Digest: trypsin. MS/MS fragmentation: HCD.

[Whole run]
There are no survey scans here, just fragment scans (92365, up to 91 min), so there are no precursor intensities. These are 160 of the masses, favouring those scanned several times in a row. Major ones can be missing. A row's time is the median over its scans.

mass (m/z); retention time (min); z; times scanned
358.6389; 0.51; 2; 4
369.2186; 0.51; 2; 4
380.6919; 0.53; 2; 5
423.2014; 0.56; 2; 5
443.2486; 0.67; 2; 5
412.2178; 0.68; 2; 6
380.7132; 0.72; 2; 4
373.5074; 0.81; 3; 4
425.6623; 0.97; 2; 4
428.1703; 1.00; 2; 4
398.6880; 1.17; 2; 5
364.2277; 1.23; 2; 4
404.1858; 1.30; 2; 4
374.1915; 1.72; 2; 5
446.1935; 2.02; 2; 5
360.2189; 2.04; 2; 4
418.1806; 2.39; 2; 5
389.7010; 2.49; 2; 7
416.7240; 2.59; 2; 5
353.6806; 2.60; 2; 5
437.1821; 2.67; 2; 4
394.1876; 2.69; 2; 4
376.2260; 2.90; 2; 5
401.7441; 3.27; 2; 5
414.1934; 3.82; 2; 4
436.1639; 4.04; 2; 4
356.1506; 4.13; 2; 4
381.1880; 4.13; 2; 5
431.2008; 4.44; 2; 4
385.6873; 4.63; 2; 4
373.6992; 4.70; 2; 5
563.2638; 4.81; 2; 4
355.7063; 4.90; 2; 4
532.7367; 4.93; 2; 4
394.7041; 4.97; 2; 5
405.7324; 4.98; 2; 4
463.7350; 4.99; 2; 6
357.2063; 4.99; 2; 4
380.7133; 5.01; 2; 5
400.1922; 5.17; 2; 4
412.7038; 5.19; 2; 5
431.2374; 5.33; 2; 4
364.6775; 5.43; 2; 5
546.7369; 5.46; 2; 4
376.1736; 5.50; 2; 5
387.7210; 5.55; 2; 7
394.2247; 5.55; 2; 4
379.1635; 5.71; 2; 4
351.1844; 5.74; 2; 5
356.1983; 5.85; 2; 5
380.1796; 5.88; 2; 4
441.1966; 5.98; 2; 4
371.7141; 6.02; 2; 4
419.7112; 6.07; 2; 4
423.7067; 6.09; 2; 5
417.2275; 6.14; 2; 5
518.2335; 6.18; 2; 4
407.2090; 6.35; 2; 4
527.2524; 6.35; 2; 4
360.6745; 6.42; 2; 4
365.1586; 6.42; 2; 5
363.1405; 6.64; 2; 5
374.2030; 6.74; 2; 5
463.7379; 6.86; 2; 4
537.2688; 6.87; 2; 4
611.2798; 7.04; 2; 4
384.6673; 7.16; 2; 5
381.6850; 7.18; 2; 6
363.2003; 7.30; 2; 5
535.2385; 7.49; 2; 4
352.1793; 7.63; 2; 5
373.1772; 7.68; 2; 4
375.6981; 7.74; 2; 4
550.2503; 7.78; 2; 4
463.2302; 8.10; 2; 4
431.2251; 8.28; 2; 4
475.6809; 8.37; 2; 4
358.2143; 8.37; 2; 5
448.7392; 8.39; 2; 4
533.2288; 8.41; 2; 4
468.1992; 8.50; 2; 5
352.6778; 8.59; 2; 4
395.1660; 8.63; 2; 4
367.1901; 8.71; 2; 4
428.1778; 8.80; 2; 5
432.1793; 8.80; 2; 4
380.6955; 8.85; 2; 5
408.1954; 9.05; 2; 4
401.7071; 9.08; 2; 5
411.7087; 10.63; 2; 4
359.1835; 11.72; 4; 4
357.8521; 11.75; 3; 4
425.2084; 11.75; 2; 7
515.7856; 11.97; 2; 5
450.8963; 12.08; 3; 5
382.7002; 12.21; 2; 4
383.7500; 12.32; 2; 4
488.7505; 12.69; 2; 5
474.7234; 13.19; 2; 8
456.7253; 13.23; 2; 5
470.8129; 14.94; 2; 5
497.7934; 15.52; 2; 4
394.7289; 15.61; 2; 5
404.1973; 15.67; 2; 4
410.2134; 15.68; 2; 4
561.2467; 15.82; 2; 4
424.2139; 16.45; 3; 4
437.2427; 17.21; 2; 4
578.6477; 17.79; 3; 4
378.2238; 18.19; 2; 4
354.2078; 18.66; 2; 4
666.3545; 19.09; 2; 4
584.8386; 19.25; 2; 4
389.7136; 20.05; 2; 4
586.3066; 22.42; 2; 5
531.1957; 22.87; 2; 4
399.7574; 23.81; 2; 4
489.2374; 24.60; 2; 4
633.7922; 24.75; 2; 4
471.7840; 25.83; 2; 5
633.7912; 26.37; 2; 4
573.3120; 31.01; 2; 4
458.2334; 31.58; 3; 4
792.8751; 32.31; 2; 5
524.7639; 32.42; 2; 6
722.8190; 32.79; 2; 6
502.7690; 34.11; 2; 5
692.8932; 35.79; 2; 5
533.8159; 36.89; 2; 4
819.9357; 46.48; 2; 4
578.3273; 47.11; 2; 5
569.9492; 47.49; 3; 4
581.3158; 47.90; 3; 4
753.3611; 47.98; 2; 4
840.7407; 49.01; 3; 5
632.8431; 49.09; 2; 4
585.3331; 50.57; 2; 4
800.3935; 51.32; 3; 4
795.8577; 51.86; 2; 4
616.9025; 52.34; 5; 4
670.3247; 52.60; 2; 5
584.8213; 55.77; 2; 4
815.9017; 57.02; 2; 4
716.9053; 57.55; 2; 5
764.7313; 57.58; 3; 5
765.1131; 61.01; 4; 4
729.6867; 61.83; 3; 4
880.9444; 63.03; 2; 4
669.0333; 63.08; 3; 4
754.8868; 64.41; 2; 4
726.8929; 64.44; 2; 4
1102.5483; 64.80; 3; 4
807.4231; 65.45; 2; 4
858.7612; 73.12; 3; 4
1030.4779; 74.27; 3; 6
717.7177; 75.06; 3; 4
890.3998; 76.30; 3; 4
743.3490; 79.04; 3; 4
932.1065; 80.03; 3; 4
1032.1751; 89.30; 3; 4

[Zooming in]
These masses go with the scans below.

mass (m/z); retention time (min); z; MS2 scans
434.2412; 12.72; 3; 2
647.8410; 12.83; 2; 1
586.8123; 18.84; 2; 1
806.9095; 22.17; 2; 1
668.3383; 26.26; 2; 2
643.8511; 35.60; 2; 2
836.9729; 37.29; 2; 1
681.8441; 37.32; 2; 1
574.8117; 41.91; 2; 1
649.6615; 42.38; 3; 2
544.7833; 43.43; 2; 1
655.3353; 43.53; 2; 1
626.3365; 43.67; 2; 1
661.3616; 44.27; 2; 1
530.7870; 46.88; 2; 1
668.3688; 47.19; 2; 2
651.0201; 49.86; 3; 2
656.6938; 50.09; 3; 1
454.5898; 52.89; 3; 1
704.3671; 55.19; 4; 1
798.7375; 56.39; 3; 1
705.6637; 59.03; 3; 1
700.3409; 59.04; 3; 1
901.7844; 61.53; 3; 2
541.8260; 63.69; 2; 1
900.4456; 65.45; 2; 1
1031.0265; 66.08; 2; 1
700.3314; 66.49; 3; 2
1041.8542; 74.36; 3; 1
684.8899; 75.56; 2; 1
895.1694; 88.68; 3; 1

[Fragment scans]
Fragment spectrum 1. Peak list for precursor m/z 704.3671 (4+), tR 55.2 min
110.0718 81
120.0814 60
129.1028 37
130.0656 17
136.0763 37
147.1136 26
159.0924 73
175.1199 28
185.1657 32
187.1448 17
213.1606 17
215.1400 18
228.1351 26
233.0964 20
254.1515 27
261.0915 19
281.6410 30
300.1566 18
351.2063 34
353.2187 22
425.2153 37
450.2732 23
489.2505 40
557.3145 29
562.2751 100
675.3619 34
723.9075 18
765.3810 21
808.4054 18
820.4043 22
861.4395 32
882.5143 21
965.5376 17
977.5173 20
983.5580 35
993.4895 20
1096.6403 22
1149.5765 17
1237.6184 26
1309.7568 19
Candidates: {"LVVRPTSETIVNHMFTQWIHSYR": "99%"}
Annotated peaks: 110.0718 imm. H; 120.0814 imm. F; 136.0763 imm. Y; 159.0924 imm. W; 175.1199 y1; 185.1657 a2; 187.1448 int. TI-CO; 213.1606 b2; 215.1400 int. TI; 281.6410 y4 2+; 425.2153 y3; 562.2751 y4; 675.3619 y5; 723.9075 b13 2+; 861.4395 y6; 882.5143 b8; 965.5376 b9-H2O; 977.5173 b17 2+; 983.5580 b9; 1096.6403 b10; 1237.6184 y9; 1309.7568 b12

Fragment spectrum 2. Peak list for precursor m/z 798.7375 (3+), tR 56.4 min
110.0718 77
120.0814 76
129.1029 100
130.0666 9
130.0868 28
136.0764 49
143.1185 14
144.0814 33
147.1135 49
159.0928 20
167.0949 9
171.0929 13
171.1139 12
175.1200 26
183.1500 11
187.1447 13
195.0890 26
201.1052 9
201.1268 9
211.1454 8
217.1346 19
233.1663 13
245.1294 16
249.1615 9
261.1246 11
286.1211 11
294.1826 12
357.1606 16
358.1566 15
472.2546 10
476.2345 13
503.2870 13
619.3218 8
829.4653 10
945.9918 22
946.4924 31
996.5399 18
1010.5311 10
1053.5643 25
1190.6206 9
Candidates: {"FPMGAPYIGGNIHGPPLGDLNEK": "60%"}
Annotated peaks: 110.0718 imm. H; 120.0814 imm. F; 129.1029 y1-H2O; 130.0666 y2-NH3 2+; 130.0868 y1-NH3; 136.0764 imm. Y; 143.1185 int. IG-CO; 147.1135 y1; 171.1139 int. IG; 183.1500 int. PL-CO; 195.0890 int. HG; 211.1454 int. PL; 217.1346 a2; 245.1294 b2; 261.1246 int. PY; 286.1211 int. PMG; 357.1606 int. PMGA; 358.1566 b3-H2O; 503.2870 y4; 945.9918 y18 2+; 946.4924 y18 2+ isotope

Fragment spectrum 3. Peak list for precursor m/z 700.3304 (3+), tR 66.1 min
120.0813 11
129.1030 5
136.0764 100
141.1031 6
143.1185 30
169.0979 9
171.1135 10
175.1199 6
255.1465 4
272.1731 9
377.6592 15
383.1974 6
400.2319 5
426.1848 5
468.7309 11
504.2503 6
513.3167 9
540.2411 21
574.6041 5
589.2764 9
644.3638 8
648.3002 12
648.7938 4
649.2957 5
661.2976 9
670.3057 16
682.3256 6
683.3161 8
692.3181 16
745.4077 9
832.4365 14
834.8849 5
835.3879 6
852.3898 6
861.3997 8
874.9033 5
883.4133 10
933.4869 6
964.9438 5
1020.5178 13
Candidates: {"GIYPAVDPLDSTSTMLQPR plus a calcium ion in place of two protons (+37.947 Da), site not determined": "90%"}
Annotated peaks: 136.0764 imm. Y; 141.1031 int. PA-CO; 143.1185 a2; 169.0979 int. PA; 171.1135 b2; 175.1199 y1; 255.1465 y2-NH3; 272.1731 y2; 400.2319 y3; 513.3167 y4; 589.2764 y16 3+; 644.3638 y5; 745.4077 y6; 832.4365 y7; 834.8849 y15 2+; 835.3879 y15 2+ isotope; 874.9033 y16-NH3 2+; 883.4133 y16 2+; 933.4869 y8; 964.9438 y17 2+; 1020.5178 y9

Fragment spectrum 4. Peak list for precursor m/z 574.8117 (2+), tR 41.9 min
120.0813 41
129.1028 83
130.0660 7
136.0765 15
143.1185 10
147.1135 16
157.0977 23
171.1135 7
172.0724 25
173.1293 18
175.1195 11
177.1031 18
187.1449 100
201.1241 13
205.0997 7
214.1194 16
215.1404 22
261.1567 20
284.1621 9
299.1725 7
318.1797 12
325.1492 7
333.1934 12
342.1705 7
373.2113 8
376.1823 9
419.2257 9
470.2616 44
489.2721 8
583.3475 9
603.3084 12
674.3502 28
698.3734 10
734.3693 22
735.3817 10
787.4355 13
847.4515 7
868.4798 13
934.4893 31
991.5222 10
Candidates: {"TLSISDLTNGK": "99%"}
Annotated peaks: 129.1028 y1-H2O; 147.1135 y1; 187.1449 a2; 215.1404 b2; 284.1621 b3-H2O; 318.1797 y3; 419.2257 y4; 734.3693 y7; 847.4515 y8; 934.4893 y9

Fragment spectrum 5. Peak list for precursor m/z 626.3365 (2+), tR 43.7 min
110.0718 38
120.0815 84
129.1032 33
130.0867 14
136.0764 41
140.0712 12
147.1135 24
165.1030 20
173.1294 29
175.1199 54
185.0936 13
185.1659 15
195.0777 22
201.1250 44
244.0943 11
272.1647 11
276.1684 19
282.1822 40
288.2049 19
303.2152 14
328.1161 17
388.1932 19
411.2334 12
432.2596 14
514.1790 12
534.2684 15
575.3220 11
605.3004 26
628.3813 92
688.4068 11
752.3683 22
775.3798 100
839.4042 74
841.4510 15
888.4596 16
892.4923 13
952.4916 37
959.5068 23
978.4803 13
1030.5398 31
Candidates: {"LSVISFASSANR": "99%"}
Annotated peaks: 120.0815 imm. F; 173.1294 a2; 175.1199 y1; 201.1250 b2; 282.1822 b3-H2O; 534.2684 y5; 605.3004 y6; 752.3683 y7; 839.4042 y8; 892.4923 b9; 952.4916 y9
Probable second peptide in the scan: ETDADITVAALPMDEKR (3+, m/z 625.64): 303.2152 y2; 432.2596 y3; 775.3798 y6; 959.5068 y8; 1030.5398 y9

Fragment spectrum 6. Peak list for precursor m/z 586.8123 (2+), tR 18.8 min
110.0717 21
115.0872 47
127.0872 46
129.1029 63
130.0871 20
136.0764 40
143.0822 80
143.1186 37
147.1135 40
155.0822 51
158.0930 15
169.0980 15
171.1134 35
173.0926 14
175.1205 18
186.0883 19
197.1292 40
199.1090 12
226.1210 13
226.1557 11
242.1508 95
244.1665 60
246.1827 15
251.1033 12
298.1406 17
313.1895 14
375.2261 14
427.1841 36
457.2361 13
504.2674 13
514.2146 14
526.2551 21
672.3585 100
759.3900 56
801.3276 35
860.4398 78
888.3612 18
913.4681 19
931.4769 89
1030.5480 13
Candidates: {"AAVATSPAEEVK": "99%"}
Annotated peaks: 115.0872 a2; 129.1029 y1-H2O; 130.0871 y1-NH3; 143.0822 b2; 143.1186 int. AV-CO; 147.1135 y1; 155.0822 int. AT-H2O; 169.0980 int. PA; 171.1134 int. AV; 173.0926 int. AT; 242.1508 b3; 246.1827 y2; 298.1406 int. PAE; 313.1895 b4; 375.2261 y3; 427.1841 int. PAEE; 457.2361 y9-H2O 2+; 504.2674 y4; 526.2551 int. PAEEV; 672.3585 y6; 759.3900 y7; 860.4398 y8; 913.4681 y9-H2O; 931.4769 y9; 1030.5480 y10

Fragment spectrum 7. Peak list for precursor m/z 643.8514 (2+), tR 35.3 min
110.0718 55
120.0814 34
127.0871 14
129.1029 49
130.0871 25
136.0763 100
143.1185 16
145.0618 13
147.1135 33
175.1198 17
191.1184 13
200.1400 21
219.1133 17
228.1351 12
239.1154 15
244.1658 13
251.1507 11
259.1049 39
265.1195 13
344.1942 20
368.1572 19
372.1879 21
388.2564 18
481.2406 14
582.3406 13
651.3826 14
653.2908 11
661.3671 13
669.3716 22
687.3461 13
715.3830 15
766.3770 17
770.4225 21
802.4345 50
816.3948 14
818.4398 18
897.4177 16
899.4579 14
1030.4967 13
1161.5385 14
Candidates: {"SGNIIPGTVVDSK": "60%", "SGNILPGTVVDSK": "25%"}
I/L variants: identical fragment masses.
Annotated peaks under the best match: 129.1029 y1-H2O; 130.0871 y1-NH3; 145.0618 b2; 147.1135 y1; 259.1049 b3; 344.1942 a4; 372.1879 b4; 802.4345 y8

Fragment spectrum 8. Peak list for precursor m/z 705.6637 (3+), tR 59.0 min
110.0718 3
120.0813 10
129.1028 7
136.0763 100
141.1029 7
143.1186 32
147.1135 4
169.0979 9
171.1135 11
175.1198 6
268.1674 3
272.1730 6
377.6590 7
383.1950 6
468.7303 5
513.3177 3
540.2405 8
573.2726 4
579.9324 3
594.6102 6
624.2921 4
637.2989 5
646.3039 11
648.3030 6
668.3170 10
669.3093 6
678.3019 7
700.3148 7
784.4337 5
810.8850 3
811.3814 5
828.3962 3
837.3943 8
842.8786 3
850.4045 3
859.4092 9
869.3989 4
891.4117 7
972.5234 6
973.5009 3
Candidates: {"GIYPAVDPLDSTSTM(+15.99)LQPR plus a calcium ion in place of two protons (+37.947 Da), site not determined": "40%"}
Annotated peaks: 136.0763 imm. Y; 141.1029 int. PA-CO; 143.1186 a2; 169.0979 int. PA; 171.1135 b2; 175.1198 y1; 268.1674 int. PAV; 272.1730 y2; 513.3177 y4; 594.6102 y16 3+; 784.4337 y7-CH4SO; 810.8850 y15-CH4SO 2+; 811.3814 y15-CH4SO 2+ isotope; 842.8786 y15 2+; 859.4092 y16-CH4SO 2+; 891.4117 y16 2+

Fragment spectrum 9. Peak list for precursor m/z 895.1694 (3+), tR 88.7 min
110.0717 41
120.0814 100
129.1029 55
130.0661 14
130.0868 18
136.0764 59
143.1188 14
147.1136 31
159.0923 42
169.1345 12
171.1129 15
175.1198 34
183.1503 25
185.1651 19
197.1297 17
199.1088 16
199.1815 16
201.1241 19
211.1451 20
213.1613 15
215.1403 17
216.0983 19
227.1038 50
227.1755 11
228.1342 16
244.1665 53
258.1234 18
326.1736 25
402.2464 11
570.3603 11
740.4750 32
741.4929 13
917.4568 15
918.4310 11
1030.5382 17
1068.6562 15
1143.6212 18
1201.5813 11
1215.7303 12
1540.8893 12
Candidates: {"WAMLGVAGMLLPEVFTNIGILNVPK": "90%"}
Annotated peaks: 120.0814 imm. F; 129.1029 y1-H2O; 130.0868 y1-NH3; 147.1136 y1; 159.0923 imm. W; 244.1665 y2; 258.1234 b2; 326.1736 int. PEV; 570.3603 y5; 740.4750 y7; 917.4568 b9; 1030.5382 b10; 1068.6562 y10; 1143.6212 b11; 1215.7303 y11; 1540.8893 y14

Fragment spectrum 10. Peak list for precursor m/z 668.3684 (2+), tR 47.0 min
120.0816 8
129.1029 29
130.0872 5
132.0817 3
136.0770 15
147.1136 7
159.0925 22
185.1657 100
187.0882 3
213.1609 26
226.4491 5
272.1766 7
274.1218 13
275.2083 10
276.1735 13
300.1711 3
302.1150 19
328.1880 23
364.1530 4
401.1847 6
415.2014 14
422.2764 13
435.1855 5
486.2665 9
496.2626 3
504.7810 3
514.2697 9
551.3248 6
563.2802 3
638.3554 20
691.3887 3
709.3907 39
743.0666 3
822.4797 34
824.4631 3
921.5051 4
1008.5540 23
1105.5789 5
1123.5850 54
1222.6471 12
Candidates: none found

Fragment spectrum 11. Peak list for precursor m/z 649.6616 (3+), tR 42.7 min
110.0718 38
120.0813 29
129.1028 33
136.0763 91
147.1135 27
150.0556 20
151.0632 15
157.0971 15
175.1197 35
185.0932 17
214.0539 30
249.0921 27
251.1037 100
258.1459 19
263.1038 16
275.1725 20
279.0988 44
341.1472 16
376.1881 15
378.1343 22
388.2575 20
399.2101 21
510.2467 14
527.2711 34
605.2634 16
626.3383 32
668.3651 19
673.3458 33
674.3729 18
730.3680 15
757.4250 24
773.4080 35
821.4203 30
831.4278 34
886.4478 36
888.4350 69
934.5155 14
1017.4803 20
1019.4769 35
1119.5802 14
Candidates: {"GVLHTTGGYMVYTATTFK": "90%"}
Annotated peaks: 110.0718 imm. H; 120.0813 imm. F; 129.1028 a2; 136.0763 imm. Y; 147.1135 y1; 157.0971 b2; 668.3651 y6; 831.4278 y7; 886.4478 b9; 1017.4803 b10

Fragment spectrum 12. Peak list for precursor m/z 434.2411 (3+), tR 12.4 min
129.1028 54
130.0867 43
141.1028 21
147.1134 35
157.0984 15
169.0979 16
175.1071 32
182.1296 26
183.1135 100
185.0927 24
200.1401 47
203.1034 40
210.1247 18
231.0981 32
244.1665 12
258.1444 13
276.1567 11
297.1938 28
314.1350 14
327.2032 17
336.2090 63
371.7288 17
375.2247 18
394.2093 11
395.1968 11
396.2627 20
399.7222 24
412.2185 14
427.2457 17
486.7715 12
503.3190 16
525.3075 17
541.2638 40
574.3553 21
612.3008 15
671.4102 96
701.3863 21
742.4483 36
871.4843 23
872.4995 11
Candidates: {"QVTTEAPAKVEK": "99%"}
Annotated peaks: 129.1028 y1-H2O; 130.0867 y1-NH3; 141.1028 int. AP-CO; 147.1134 y1; 169.0979 int. AP; 175.1071 int. TT-CO; 185.0927 int. TT-H2O; 200.1401 a2; 203.1034 int. TT; 210.1247 b2-H2O; 231.0981 int. TE; 258.1444 y2-H2O; 276.1567 y2; 297.1938 int. PAK; 327.2032 y6-H2O 2+; 336.2090 y6 2+; 371.7288 y7 2+; 375.2247 y3; 396.2627 int. PAKV; 412.2185 b4-H2O; 427.2457 y8-H2O 2+; 486.7715 y9 2+; 503.3190 y4; 525.3075 int. PAKVE; 541.2638 b5-H2O; 574.3553 y5; 612.3008 b6-H2O; 671.4102 y6; 742.4483 y7; 871.4843 y8

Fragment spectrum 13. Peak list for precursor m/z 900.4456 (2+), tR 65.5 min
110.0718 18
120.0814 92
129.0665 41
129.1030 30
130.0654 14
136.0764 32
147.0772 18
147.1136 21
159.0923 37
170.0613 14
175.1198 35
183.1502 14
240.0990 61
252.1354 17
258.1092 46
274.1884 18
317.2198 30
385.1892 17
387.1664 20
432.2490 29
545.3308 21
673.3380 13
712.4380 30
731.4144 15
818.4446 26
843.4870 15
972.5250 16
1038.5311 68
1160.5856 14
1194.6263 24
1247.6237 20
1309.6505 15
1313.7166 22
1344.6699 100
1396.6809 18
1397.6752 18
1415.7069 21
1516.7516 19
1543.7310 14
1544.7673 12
Candidates: {"WPTAPSGMEMPLVEVR": "99%"}
Annotated peaks: 159.0923 imm. W; 175.1198 y1; 274.1884 y2; 385.1892 b3; 712.4380 y6; 843.4870 y7; 972.5250 y8; 1160.5856 y10; 1247.6237 y11; 1344.6699 y12; 1397.6752 b13; 1415.7069 y13; 1516.7516 y14
Probable second peptide in the scan: EQFSDGVGYSWIDGLK (2+, m/z 900.92): 147.1136 y1; 258.1092 b2; 317.2198 y3; 432.2490 y4; 545.3308 y5; 731.4144 y6; 818.4446 y7; 1038.5311 y9; 1194.6263 y11; 1309.6505 y12; 1396.6809 y13

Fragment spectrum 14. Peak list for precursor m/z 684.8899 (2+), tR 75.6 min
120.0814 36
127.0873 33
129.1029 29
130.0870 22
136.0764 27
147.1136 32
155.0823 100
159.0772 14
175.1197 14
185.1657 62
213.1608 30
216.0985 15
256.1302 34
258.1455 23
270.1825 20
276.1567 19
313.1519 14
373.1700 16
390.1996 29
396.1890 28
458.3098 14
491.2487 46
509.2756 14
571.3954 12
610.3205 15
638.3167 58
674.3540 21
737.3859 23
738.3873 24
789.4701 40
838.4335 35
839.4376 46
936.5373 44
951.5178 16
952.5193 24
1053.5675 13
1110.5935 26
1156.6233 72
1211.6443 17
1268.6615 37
Candidates: {"VLGYFSMIGLLR": "99%"}
Annotated peaks: 120.0814 imm. F; 136.0764 imm. Y; 175.1197 y1; 185.1657 a2; 213.1608 b2; 270.1825 b3; 458.3098 y4; 571.3954 y5; 789.4701 y7; 936.5373 y8; 1156.6233 y10

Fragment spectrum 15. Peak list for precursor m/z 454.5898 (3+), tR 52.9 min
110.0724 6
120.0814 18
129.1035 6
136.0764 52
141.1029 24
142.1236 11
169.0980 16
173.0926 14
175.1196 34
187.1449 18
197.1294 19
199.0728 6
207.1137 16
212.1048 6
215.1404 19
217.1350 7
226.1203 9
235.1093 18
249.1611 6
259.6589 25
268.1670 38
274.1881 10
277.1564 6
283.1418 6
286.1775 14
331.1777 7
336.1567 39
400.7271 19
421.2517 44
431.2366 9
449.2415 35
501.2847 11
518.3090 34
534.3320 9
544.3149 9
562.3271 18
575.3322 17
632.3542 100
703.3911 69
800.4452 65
Candidates: {"ITAYLPAGGPFVR": "99%"}
Annotated peaks: 120.0814 imm. F; 136.0764 imm. Y; 141.1029 int. PA-CO; 169.0980 int. PA; 173.0926 int. TA; 175.1196 y1; 187.1449 a2; 197.1294 b2-H2O; 207.1137 int. AY-CO; 212.1048 int. GGP; 215.1404 b2; 226.1203 int. PAG; 235.1093 int. AY; 249.1611 int. YL-CO; 259.6589 y4 2+; 268.1670 b3-H2O; 274.1881 y2; 277.1564 int. YL; 283.1418 int. PAGG; 286.1775 b3; 336.1567 int. TAY; 400.7271 y8 2+; 449.2415 b4; 501.2847 y4-NH3; 518.3090 y4; 534.3320 a5; 544.3149 b5-H2O; 562.3271 b5; 575.3322 y5; 632.3542 y6; 703.3911 y7; 800.4452 y8

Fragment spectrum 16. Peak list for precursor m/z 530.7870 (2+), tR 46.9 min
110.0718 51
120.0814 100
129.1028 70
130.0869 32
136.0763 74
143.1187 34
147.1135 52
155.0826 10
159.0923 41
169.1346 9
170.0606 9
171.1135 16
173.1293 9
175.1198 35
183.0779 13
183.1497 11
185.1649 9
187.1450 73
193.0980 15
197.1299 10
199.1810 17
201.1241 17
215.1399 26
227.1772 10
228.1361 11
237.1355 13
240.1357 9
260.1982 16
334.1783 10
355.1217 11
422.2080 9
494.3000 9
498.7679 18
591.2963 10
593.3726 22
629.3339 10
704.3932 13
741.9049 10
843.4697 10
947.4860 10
Candidates: {"LGWIDESIK": "99%"}
Annotated peaks: 129.1028 y1-H2O; 130.0869 y1-NH3; 143.1187 a2; 147.1135 y1; 159.0923 imm. W; 171.1135 b2; 260.1982 y2; 591.2963 y5; 947.4860 y8

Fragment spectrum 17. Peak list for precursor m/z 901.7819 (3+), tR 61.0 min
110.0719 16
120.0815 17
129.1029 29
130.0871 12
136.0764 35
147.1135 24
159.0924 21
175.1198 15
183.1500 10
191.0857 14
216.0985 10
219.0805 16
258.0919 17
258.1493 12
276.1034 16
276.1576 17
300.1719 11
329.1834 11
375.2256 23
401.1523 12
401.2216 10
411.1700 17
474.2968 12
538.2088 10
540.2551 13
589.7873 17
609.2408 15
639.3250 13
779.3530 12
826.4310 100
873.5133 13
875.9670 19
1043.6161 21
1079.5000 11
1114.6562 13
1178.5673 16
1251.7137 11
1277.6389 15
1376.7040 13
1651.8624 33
Candidates: {"MSGYNTLWVPGMDHAGIATQVVVEK": "99%"}
Annotated peaks: 110.0719 imm. H; 129.1029 y1-H2O; 130.0871 y1-NH3; 136.0764 imm. Y; 147.1135 y1; 159.0924 imm. W; 191.0857 a2; 216.0985 int. NT; 219.0805 b2; 258.0919 b3-H2O; 258.1493 y2-H2O; 276.1034 b3; 276.1576 y2; 300.1719 int. LW; 329.1834 int. NTL; 375.2256 y3; 401.1523 int. PGMD; 401.2216 int. TLW; 474.2968 y4; 538.2088 int. PGMDH; 826.4310 y16 2+; 873.5133 y8; 875.9670 y17 2+; 1043.6161 y10; 1114.6562 y11; 1251.7137 y12; 1277.6389 y24-H2O 2+; 1651.8624 y16

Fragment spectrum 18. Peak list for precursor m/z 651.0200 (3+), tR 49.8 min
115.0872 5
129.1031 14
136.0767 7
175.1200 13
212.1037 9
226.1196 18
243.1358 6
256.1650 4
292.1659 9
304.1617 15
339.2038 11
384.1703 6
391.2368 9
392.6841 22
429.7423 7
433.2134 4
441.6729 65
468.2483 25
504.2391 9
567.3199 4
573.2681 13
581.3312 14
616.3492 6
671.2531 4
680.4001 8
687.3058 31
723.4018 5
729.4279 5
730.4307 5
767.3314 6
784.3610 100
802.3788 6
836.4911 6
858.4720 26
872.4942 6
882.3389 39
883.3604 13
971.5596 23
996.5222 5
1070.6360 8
Candidates: none found

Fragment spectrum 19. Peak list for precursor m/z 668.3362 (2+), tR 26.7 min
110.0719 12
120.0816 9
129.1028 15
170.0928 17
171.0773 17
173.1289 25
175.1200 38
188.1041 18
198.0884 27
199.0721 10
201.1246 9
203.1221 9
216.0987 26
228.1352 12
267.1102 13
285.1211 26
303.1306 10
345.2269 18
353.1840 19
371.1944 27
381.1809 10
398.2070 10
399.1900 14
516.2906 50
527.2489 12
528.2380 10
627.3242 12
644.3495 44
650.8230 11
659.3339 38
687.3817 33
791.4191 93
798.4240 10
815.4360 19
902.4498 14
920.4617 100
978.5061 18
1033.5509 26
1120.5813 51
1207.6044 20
Candidates: {"QSSIEFQGNAVR": "99%"}
Annotated peaks: 120.0816 imm. F; 173.1289 int. SI-CO; 175.1200 y1; 188.1041 a2; 198.0884 b2-H2O; 199.0721 b2-NH3; 201.1246 int. SI; 216.0987 b2; 285.1211 b3-H2O; 303.1306 b3; 345.2269 y3; 398.2070 b4-H2O; 399.1900 b4-NH3; 516.2906 y5; 527.2489 b5-H2O; 528.2380 b5-NH3; 627.3242 y6-NH3; 644.3495 y6; 659.3339 prec-H2O 2+; 791.4191 y7; 902.4498 y8-H2O; 920.4617 y8; 1033.5509 y9; 1120.5813 y10; 1207.6044 y11

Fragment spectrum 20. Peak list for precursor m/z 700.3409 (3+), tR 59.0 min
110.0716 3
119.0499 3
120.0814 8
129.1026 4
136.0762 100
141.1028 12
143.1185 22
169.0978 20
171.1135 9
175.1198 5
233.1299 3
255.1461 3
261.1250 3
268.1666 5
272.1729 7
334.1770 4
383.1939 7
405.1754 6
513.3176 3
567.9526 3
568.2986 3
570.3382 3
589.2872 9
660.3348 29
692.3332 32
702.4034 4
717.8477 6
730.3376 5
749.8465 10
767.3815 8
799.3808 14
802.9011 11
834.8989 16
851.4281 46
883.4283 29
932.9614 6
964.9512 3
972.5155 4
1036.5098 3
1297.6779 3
The same precursor as scan 3, but 7 min earlier. A modification may sit on another residue here, which would move the fragments between the two sites. Shared peaks include that scan's b2, y1, y2, y4, y15 2+, y16 2+, y16 3+ and y17 2+.
Candidates: {"GIYPAVDPLDSTSTM(+15.99)LQPR with a sodium ion in place of a proton (+21.982 Da); the site is not settled": "90%"}
Annotated peaks: 136.0762 imm. Y; 141.1028 int. PA-CO; 143.1185 a2; 169.0978 int. PA; 171.1135 b2; 175.1198 y1; 233.1299 int. YP-CO; 255.1461 y2-NH3; 261.1250 int. YP; 268.1666 int. PAV; 272.1729 y2; 334.1770 b3; 405.1754 int. PAVD(+21.98); 513.3176 y4; 589.2872 y16 3+; 717.8477 y13-CH4SO 2+; 749.8465 y13 2+; 767.3815 y14-CH4SO 2+; 799.3808 y14 2+; 802.9011 y15-CH4SO 2+; 834.8989 y15 2+; 851.4281 y16-CH4SO 2+; 883.4283 y16 2+; 932.9614 y17-CH4SO 2+; 964.9512 y17 2+; 972.5155 y9-CH4SO; 1036.5098 y9; 1297.6779 y12-CH4SO

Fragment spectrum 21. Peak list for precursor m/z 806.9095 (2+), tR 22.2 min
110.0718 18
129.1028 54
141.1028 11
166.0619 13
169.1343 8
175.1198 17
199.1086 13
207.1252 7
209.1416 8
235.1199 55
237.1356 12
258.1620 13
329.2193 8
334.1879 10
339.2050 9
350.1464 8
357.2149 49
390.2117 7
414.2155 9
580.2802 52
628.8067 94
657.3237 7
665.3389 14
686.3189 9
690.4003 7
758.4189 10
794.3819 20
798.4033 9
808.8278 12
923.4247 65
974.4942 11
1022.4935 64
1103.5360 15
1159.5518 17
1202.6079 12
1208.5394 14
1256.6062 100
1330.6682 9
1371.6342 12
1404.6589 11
Candidates: {"KIDPHVEEQFASGR": "99%"}
Annotated peaks: 110.0718 imm. H; 175.1198 y1; 207.1252 int. PH-CO; 209.1416 int. HV-CO; 235.1199 int. PH; 237.1356 int. HV; 329.2193 a3; 334.1879 int. PHV; 339.2050 b3-H2O; 350.1464 int. DPH; 357.2149 b3; 390.2117 y4; 580.2802 y10 2+; 628.8067 y11 2+; 665.3389 y6; 686.3189 y12 2+; 690.4003 b6; 794.3819 y7; 798.4033 prec-NH3 2+; 923.4247 y8; 1022.4935 y9; 1159.5518 y10; 1256.6062 y11; 1371.6342 y12

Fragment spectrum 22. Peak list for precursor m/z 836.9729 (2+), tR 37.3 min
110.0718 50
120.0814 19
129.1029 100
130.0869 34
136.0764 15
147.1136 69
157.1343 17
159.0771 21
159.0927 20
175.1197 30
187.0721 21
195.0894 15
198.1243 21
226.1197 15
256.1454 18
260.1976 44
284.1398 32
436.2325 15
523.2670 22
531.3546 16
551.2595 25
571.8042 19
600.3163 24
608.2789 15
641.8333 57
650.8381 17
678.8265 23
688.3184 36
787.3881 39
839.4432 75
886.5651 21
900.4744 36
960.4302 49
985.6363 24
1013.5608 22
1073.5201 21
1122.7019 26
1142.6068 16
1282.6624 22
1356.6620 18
Candidates: {"ALNDHHVLLEGTLLK": "99%"}
Annotated peaks: 110.0718 imm. H; 129.1029 y1-H2O; 130.0869 y1-NH3; 147.1136 y1; 157.1343 a2; 159.0771 int. GT; 187.0721 int. EG; 260.1976 y2; 523.2670 a5; 531.3546 y5; 551.2595 b5; 571.8042 b10 2+; 600.3163 b11 2+; 641.8333 b12-H2O 2+; 650.8381 b12 2+; 688.3184 b6; 787.3881 b7; 886.5651 y8; 900.4744 b8; 985.6363 y9; 1013.5608 b9; 1122.7019 y10; 1142.6068 b10; 1282.6624 b12-H2O

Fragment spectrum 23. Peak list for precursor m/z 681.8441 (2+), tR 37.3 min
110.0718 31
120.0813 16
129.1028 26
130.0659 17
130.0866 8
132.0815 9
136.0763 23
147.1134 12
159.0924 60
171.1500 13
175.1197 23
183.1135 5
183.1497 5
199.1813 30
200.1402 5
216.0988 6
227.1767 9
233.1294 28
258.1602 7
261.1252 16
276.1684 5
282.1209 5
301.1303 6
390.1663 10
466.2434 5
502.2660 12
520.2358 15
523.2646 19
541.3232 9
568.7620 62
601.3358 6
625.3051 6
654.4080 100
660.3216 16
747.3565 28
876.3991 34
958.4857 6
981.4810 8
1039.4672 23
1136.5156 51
Candidates: {"ILPYESHGYGAR": "99%"}
Annotated peaks: 110.0718 imm. H; 136.0763 imm. Y; 175.1197 y1; 199.1813 a2; 227.1767 b2; 233.1294 int. PY-CO; 261.1252 int. PY; 282.1209 int. SHG; 390.1663 int. PYE; 466.2434 y4; 520.2358 y9 2+; 523.2646 y5; 568.7620 y10 2+; 625.3051 y11 2+; 660.3216 y6; 747.3565 y7; 876.3991 y8; 1039.4672 y9; 1136.5156 y10

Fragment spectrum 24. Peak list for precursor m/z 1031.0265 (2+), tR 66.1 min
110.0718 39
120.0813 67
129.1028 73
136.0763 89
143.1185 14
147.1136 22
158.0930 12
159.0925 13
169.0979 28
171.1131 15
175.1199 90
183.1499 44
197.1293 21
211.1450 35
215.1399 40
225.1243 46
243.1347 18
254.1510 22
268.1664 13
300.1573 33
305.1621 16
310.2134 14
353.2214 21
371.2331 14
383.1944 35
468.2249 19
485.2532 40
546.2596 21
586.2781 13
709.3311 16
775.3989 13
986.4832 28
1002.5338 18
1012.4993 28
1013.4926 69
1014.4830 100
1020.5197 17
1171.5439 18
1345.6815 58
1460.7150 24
Against scan 3, this peptide measures about 37.93 Da lighter. The peaks in common include that scan's b2, y1 and y9.
Candidates: {"GIYPAVDPLDSTSTMLQPR": "90%"}
Annotated peaks: 136.0763 imm. Y; 143.1185 a2; 158.0930 y1-NH3; 171.1131 b2; 175.1199 y1; 268.1664 int. PAV; 383.1944 int. PAVD; 1020.5197 y9; 1345.6815 y12; 1460.7150 y13

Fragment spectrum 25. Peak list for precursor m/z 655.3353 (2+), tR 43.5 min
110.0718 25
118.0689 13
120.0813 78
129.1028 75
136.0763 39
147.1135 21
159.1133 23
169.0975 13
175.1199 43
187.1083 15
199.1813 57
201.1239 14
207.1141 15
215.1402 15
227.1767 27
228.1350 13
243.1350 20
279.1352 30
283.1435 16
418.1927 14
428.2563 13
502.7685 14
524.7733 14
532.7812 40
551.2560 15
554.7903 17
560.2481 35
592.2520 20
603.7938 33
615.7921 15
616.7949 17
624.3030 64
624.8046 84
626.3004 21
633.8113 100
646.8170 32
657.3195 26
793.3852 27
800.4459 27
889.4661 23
Candidates: {"VSSFSEIENLGK": "90%"}
Annotated peaks: 120.0813 imm. F; 129.1028 y1-H2O; 147.1135 y1; 159.1133 a2; 169.0975 b2-H2O; 187.1083 b2; 646.8170 prec-NH3 2+; 889.4661 y8

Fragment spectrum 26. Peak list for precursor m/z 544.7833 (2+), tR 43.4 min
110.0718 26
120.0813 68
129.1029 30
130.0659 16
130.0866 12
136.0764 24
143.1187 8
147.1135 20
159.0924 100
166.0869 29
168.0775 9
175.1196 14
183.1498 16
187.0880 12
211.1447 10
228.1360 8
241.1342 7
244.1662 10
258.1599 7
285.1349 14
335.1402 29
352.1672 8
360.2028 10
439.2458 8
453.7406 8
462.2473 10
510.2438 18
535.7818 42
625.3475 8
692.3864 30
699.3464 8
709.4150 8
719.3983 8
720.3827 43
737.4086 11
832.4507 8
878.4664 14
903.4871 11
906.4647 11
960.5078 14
Candidates: {"QGANRPLWF": "99%"}
Annotated peaks: 120.0813 imm. F; 159.0924 imm. W; 166.0869 y1; 168.0775 b2-H2O; 183.1498 int. PL-CO; 211.1447 int. PL; 352.1672 y2; 360.2028 b7-H2O 2+; 439.2458 int. ANRP; 462.2473 b8 2+; 510.2438 b5-NH3; 535.7818 prec-H2O 2+; 709.4150 a7; 719.3983 b7-H2O; 720.3827 b7-NH3; 737.4086 b7; 832.4507 y6; 903.4871 y7; 906.4647 b8-NH3; 960.5078 y8

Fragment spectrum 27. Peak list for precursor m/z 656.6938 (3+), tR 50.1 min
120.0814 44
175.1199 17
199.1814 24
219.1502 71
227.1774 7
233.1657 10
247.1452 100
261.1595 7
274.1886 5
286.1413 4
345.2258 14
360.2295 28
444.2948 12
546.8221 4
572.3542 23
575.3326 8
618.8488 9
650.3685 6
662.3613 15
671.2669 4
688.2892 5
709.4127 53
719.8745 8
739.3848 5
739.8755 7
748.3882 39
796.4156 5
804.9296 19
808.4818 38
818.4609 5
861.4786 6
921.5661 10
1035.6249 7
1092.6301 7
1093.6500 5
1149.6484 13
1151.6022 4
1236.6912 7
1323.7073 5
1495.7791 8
Candidates: {"VFLIGDSSGGNIVHQVAVR": "99%"}
Annotated peaks: 120.0814 imm. F; 175.1199 y1; 199.1814 int. LI-CO; 219.1502 a2; 227.1774 int. LI; 233.1657 int. FL-CO; 247.1452 b2; 261.1595 int. FL; 274.1886 y2; 286.1413 int. IGD; 345.2258 y3; 360.2295 b3; 444.2948 y4; 546.8221 y10 2+; 572.3542 y5; 575.3326 y11 2+; 618.8488 y12 2+; 662.3613 y13 2+; 709.4127 y6; 719.8745 y14 2+; 739.3848 y15-H2O 2+; 739.8755 y15-NH3 2+; 748.3882 y15 2+; 796.4156 y16-NH3 2+; 804.9296 y16 2+; 808.4818 y7; 861.4786 y17 2+; 921.5661 y8; 1092.6301 y10; 1149.6484 y11; 1236.6912 y12; 1323.7073 y13; 1495.7791 y15

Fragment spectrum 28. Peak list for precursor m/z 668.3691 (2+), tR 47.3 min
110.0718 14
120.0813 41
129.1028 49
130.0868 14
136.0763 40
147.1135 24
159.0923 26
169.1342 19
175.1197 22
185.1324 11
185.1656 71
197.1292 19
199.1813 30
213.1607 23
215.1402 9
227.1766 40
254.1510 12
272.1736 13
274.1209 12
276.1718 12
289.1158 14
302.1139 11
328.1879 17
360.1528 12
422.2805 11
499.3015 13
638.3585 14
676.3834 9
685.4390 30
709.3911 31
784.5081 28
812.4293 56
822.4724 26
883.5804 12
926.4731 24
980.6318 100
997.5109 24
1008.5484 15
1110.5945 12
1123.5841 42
Candidates: no confident match

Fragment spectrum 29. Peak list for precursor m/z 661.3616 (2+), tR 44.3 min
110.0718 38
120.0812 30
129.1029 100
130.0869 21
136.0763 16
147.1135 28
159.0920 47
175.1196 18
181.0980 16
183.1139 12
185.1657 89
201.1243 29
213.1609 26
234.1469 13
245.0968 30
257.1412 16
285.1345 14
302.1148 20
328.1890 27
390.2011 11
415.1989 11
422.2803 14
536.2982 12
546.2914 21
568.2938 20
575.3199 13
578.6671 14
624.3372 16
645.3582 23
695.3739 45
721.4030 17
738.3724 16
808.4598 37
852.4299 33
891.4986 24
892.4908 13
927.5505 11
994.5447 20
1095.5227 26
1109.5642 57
Candidates: {"IVDWLASDFKK": "99%"}
Annotated peaks: 120.0812 imm. F; 129.1029 y1-H2O; 130.0869 y1-NH3; 147.1135 y1; 159.0920 imm. W; 185.1657 a2; 213.1609 b2; 302.1148 int. DW; 328.1890 b3; 415.1989 int. DWL; 422.2803 y3; 624.3372 y5; 695.3739 y6; 808.4598 y7; 994.5447 y8; 1109.5642 y9
Probable second peptide in the scan: DAPM(+15.99)FVVGVNEK (2+, m/z 661.33): 390.2011 y3; 546.2914 y5; 645.3582 y6; 891.4986 y8

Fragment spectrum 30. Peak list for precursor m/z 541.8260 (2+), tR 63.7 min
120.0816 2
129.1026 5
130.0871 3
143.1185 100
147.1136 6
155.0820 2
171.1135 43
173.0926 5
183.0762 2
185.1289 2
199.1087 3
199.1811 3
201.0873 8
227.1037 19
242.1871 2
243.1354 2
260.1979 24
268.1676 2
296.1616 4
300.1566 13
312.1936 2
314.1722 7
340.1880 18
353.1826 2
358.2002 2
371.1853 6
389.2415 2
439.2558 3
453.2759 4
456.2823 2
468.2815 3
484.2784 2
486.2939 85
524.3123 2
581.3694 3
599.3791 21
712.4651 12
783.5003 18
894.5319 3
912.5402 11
Candidates: {"GLEALLPELK": "99%"}
Annotated peaks: 129.1026 y1-H2O; 130.0871 y1-NH3; 143.1185 a2; 147.1136 y1; 171.1135 b2; 173.0926 int. EA-CO; 183.0762 int. EA-H2O; 185.1289 int. AL; 199.1087 int. PE-CO; 201.0873 int. EA; 227.1037 int. PE; 242.1871 y2-H2O; 243.1354 int. LE; 260.1979 y2; 296.1616 int. LEA-H2O; 300.1566 b3; 314.1722 int. LEA; 340.1880 int. LPE; 353.1826 b4-H2O; 389.2415 y3; 453.2759 int. LLPE; 456.2823 a5; 468.2815 y4-H2O; 484.2784 b5; 486.2939 y4; 581.3694 y5-H2O; 599.3791 y5; 712.4651 y6; 783.5003 y7; 894.5319 y8-H2O; 912.5402 y8

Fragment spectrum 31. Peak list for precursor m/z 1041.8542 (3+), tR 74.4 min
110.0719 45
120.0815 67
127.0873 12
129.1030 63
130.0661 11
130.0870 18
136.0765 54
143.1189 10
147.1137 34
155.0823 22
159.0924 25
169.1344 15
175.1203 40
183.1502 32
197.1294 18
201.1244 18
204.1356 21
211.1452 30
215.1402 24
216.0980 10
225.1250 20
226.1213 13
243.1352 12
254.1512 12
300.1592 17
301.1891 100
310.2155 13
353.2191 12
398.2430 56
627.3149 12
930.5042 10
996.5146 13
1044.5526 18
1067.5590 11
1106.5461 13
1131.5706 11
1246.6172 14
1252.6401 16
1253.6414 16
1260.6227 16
Candidates: {"GPLDNLVDHLADPVNNNAWAYATNFVPGK as its M+1 isotope": "85%"}
Annotated peaks: 110.0719 imm. H; 120.0815 imm. F; 127.0873 a2; 129.1030 y1-H2O; 130.0870 y1-NH3; 136.0765 imm. Y; 147.1137 y1; 155.0823 b2; 159.0924 imm. W; 169.1344 int. PV-CO; 183.1502 int. PL-CO; 197.1294 int. PV; 204.1356 y2; 211.1452 int. PL; 216.0980 int. TN; 254.1512 int. VPG; 300.1592 int. LAD; 301.1891 y3; 996.5146 y9; 1067.5590 y10; 1253.6414 y11; 1260.6227 b12

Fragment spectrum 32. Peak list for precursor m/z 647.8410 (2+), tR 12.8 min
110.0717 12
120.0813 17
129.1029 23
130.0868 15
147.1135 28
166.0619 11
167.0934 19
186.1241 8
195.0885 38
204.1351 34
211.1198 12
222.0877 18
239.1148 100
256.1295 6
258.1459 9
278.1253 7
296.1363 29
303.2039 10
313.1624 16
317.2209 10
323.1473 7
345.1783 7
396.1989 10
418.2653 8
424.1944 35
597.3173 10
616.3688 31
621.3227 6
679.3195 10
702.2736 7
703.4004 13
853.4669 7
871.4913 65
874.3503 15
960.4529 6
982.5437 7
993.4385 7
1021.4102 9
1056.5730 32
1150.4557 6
Candidates: {"THGQPASPTTLGK": "99%"}
Annotated peaks: 110.0717 imm. H; 129.1029 y1-H2O; 130.0868 y1-NH3; 147.1135 y1; 167.0934 int. HG-CO; 186.1241 y2-H2O; 195.0885 int. HG; 204.1351 y2; 211.1198 a2; 239.1148 b2; 256.1295 int. PAS; 278.1253 b3-H2O; 296.1363 b3; 317.2209 y3; 323.1473 int. HGQ; 396.1989 a4; 418.2653 y4; 424.1944 b4; 597.3173 y12 2+; 616.3688 y6; 679.3195 b7; 703.4004 y7; 871.4913 y9; 960.4529 b10-H2O; 1056.5730 y11

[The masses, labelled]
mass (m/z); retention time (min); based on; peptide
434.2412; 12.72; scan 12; QVTTEAPAKVEK
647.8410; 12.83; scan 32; THGQPASPTTLGK
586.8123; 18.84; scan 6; AAVATSPAEEVK
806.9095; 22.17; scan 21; KIDPHVEEQFASGR
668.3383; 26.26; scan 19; QSSIEFQGNAVR
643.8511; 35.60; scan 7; SGNIIPGTVVDSK (I or L uncertain)
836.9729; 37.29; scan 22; ALNDHHVLLEGTLLK
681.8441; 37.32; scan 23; ILPYESHGYGAR
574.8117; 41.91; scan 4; TLSISDLTNGK
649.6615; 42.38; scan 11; GVLHTTGGYMVYTATTFK
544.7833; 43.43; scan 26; QGANRPLWF
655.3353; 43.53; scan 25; VSSFSEIENLGK
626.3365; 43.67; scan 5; LSVISFASSANR
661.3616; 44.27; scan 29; IVDWLASDFKK
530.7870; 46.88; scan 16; LGWIDESIK
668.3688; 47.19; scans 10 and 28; unassigned
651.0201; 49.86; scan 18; unassigned
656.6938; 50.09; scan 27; VFLIGDSSGGNIVHQVAVR
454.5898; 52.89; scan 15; ITAYLPAGGPFVR
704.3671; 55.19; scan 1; LVVRPTSETIVNHMFTQWIHSYR
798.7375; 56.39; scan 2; FPMGAPYIGGNIHGPPLGDLNEK (uncertain)
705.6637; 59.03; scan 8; GIYPAVDPLDSTSTM(+15.99)LQPR + a calcium ion in place of two protons (+37.947 Da) (site open) (only a guess)
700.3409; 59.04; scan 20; GIYPAVDPLDSTSTM(+15.99)LQPR and a sodium ion in place of a proton (+21.982 Da), position not fixed by the fragments
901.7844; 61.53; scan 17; MSGYNTLWVPGMDHAGIATQVVVEK
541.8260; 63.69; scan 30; GLEALLPELK
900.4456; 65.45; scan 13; WPTAPSGMEMPLVEVR
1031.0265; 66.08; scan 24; GIYPAVDPLDSTSTMLQPR
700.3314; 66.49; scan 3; GIYPAVDPLDSTSTMLQPR plus a calcium ion in place of two protons (+37.947 Da), site not determined
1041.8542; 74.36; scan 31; GPLDNLVDHLADPVNNNAWAYATNFVPGK as its M+1 isotope
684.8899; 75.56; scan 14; VLGYFSMIGLLR
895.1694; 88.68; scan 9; WAMLGVAGMLLPEVFTNIGILNVPK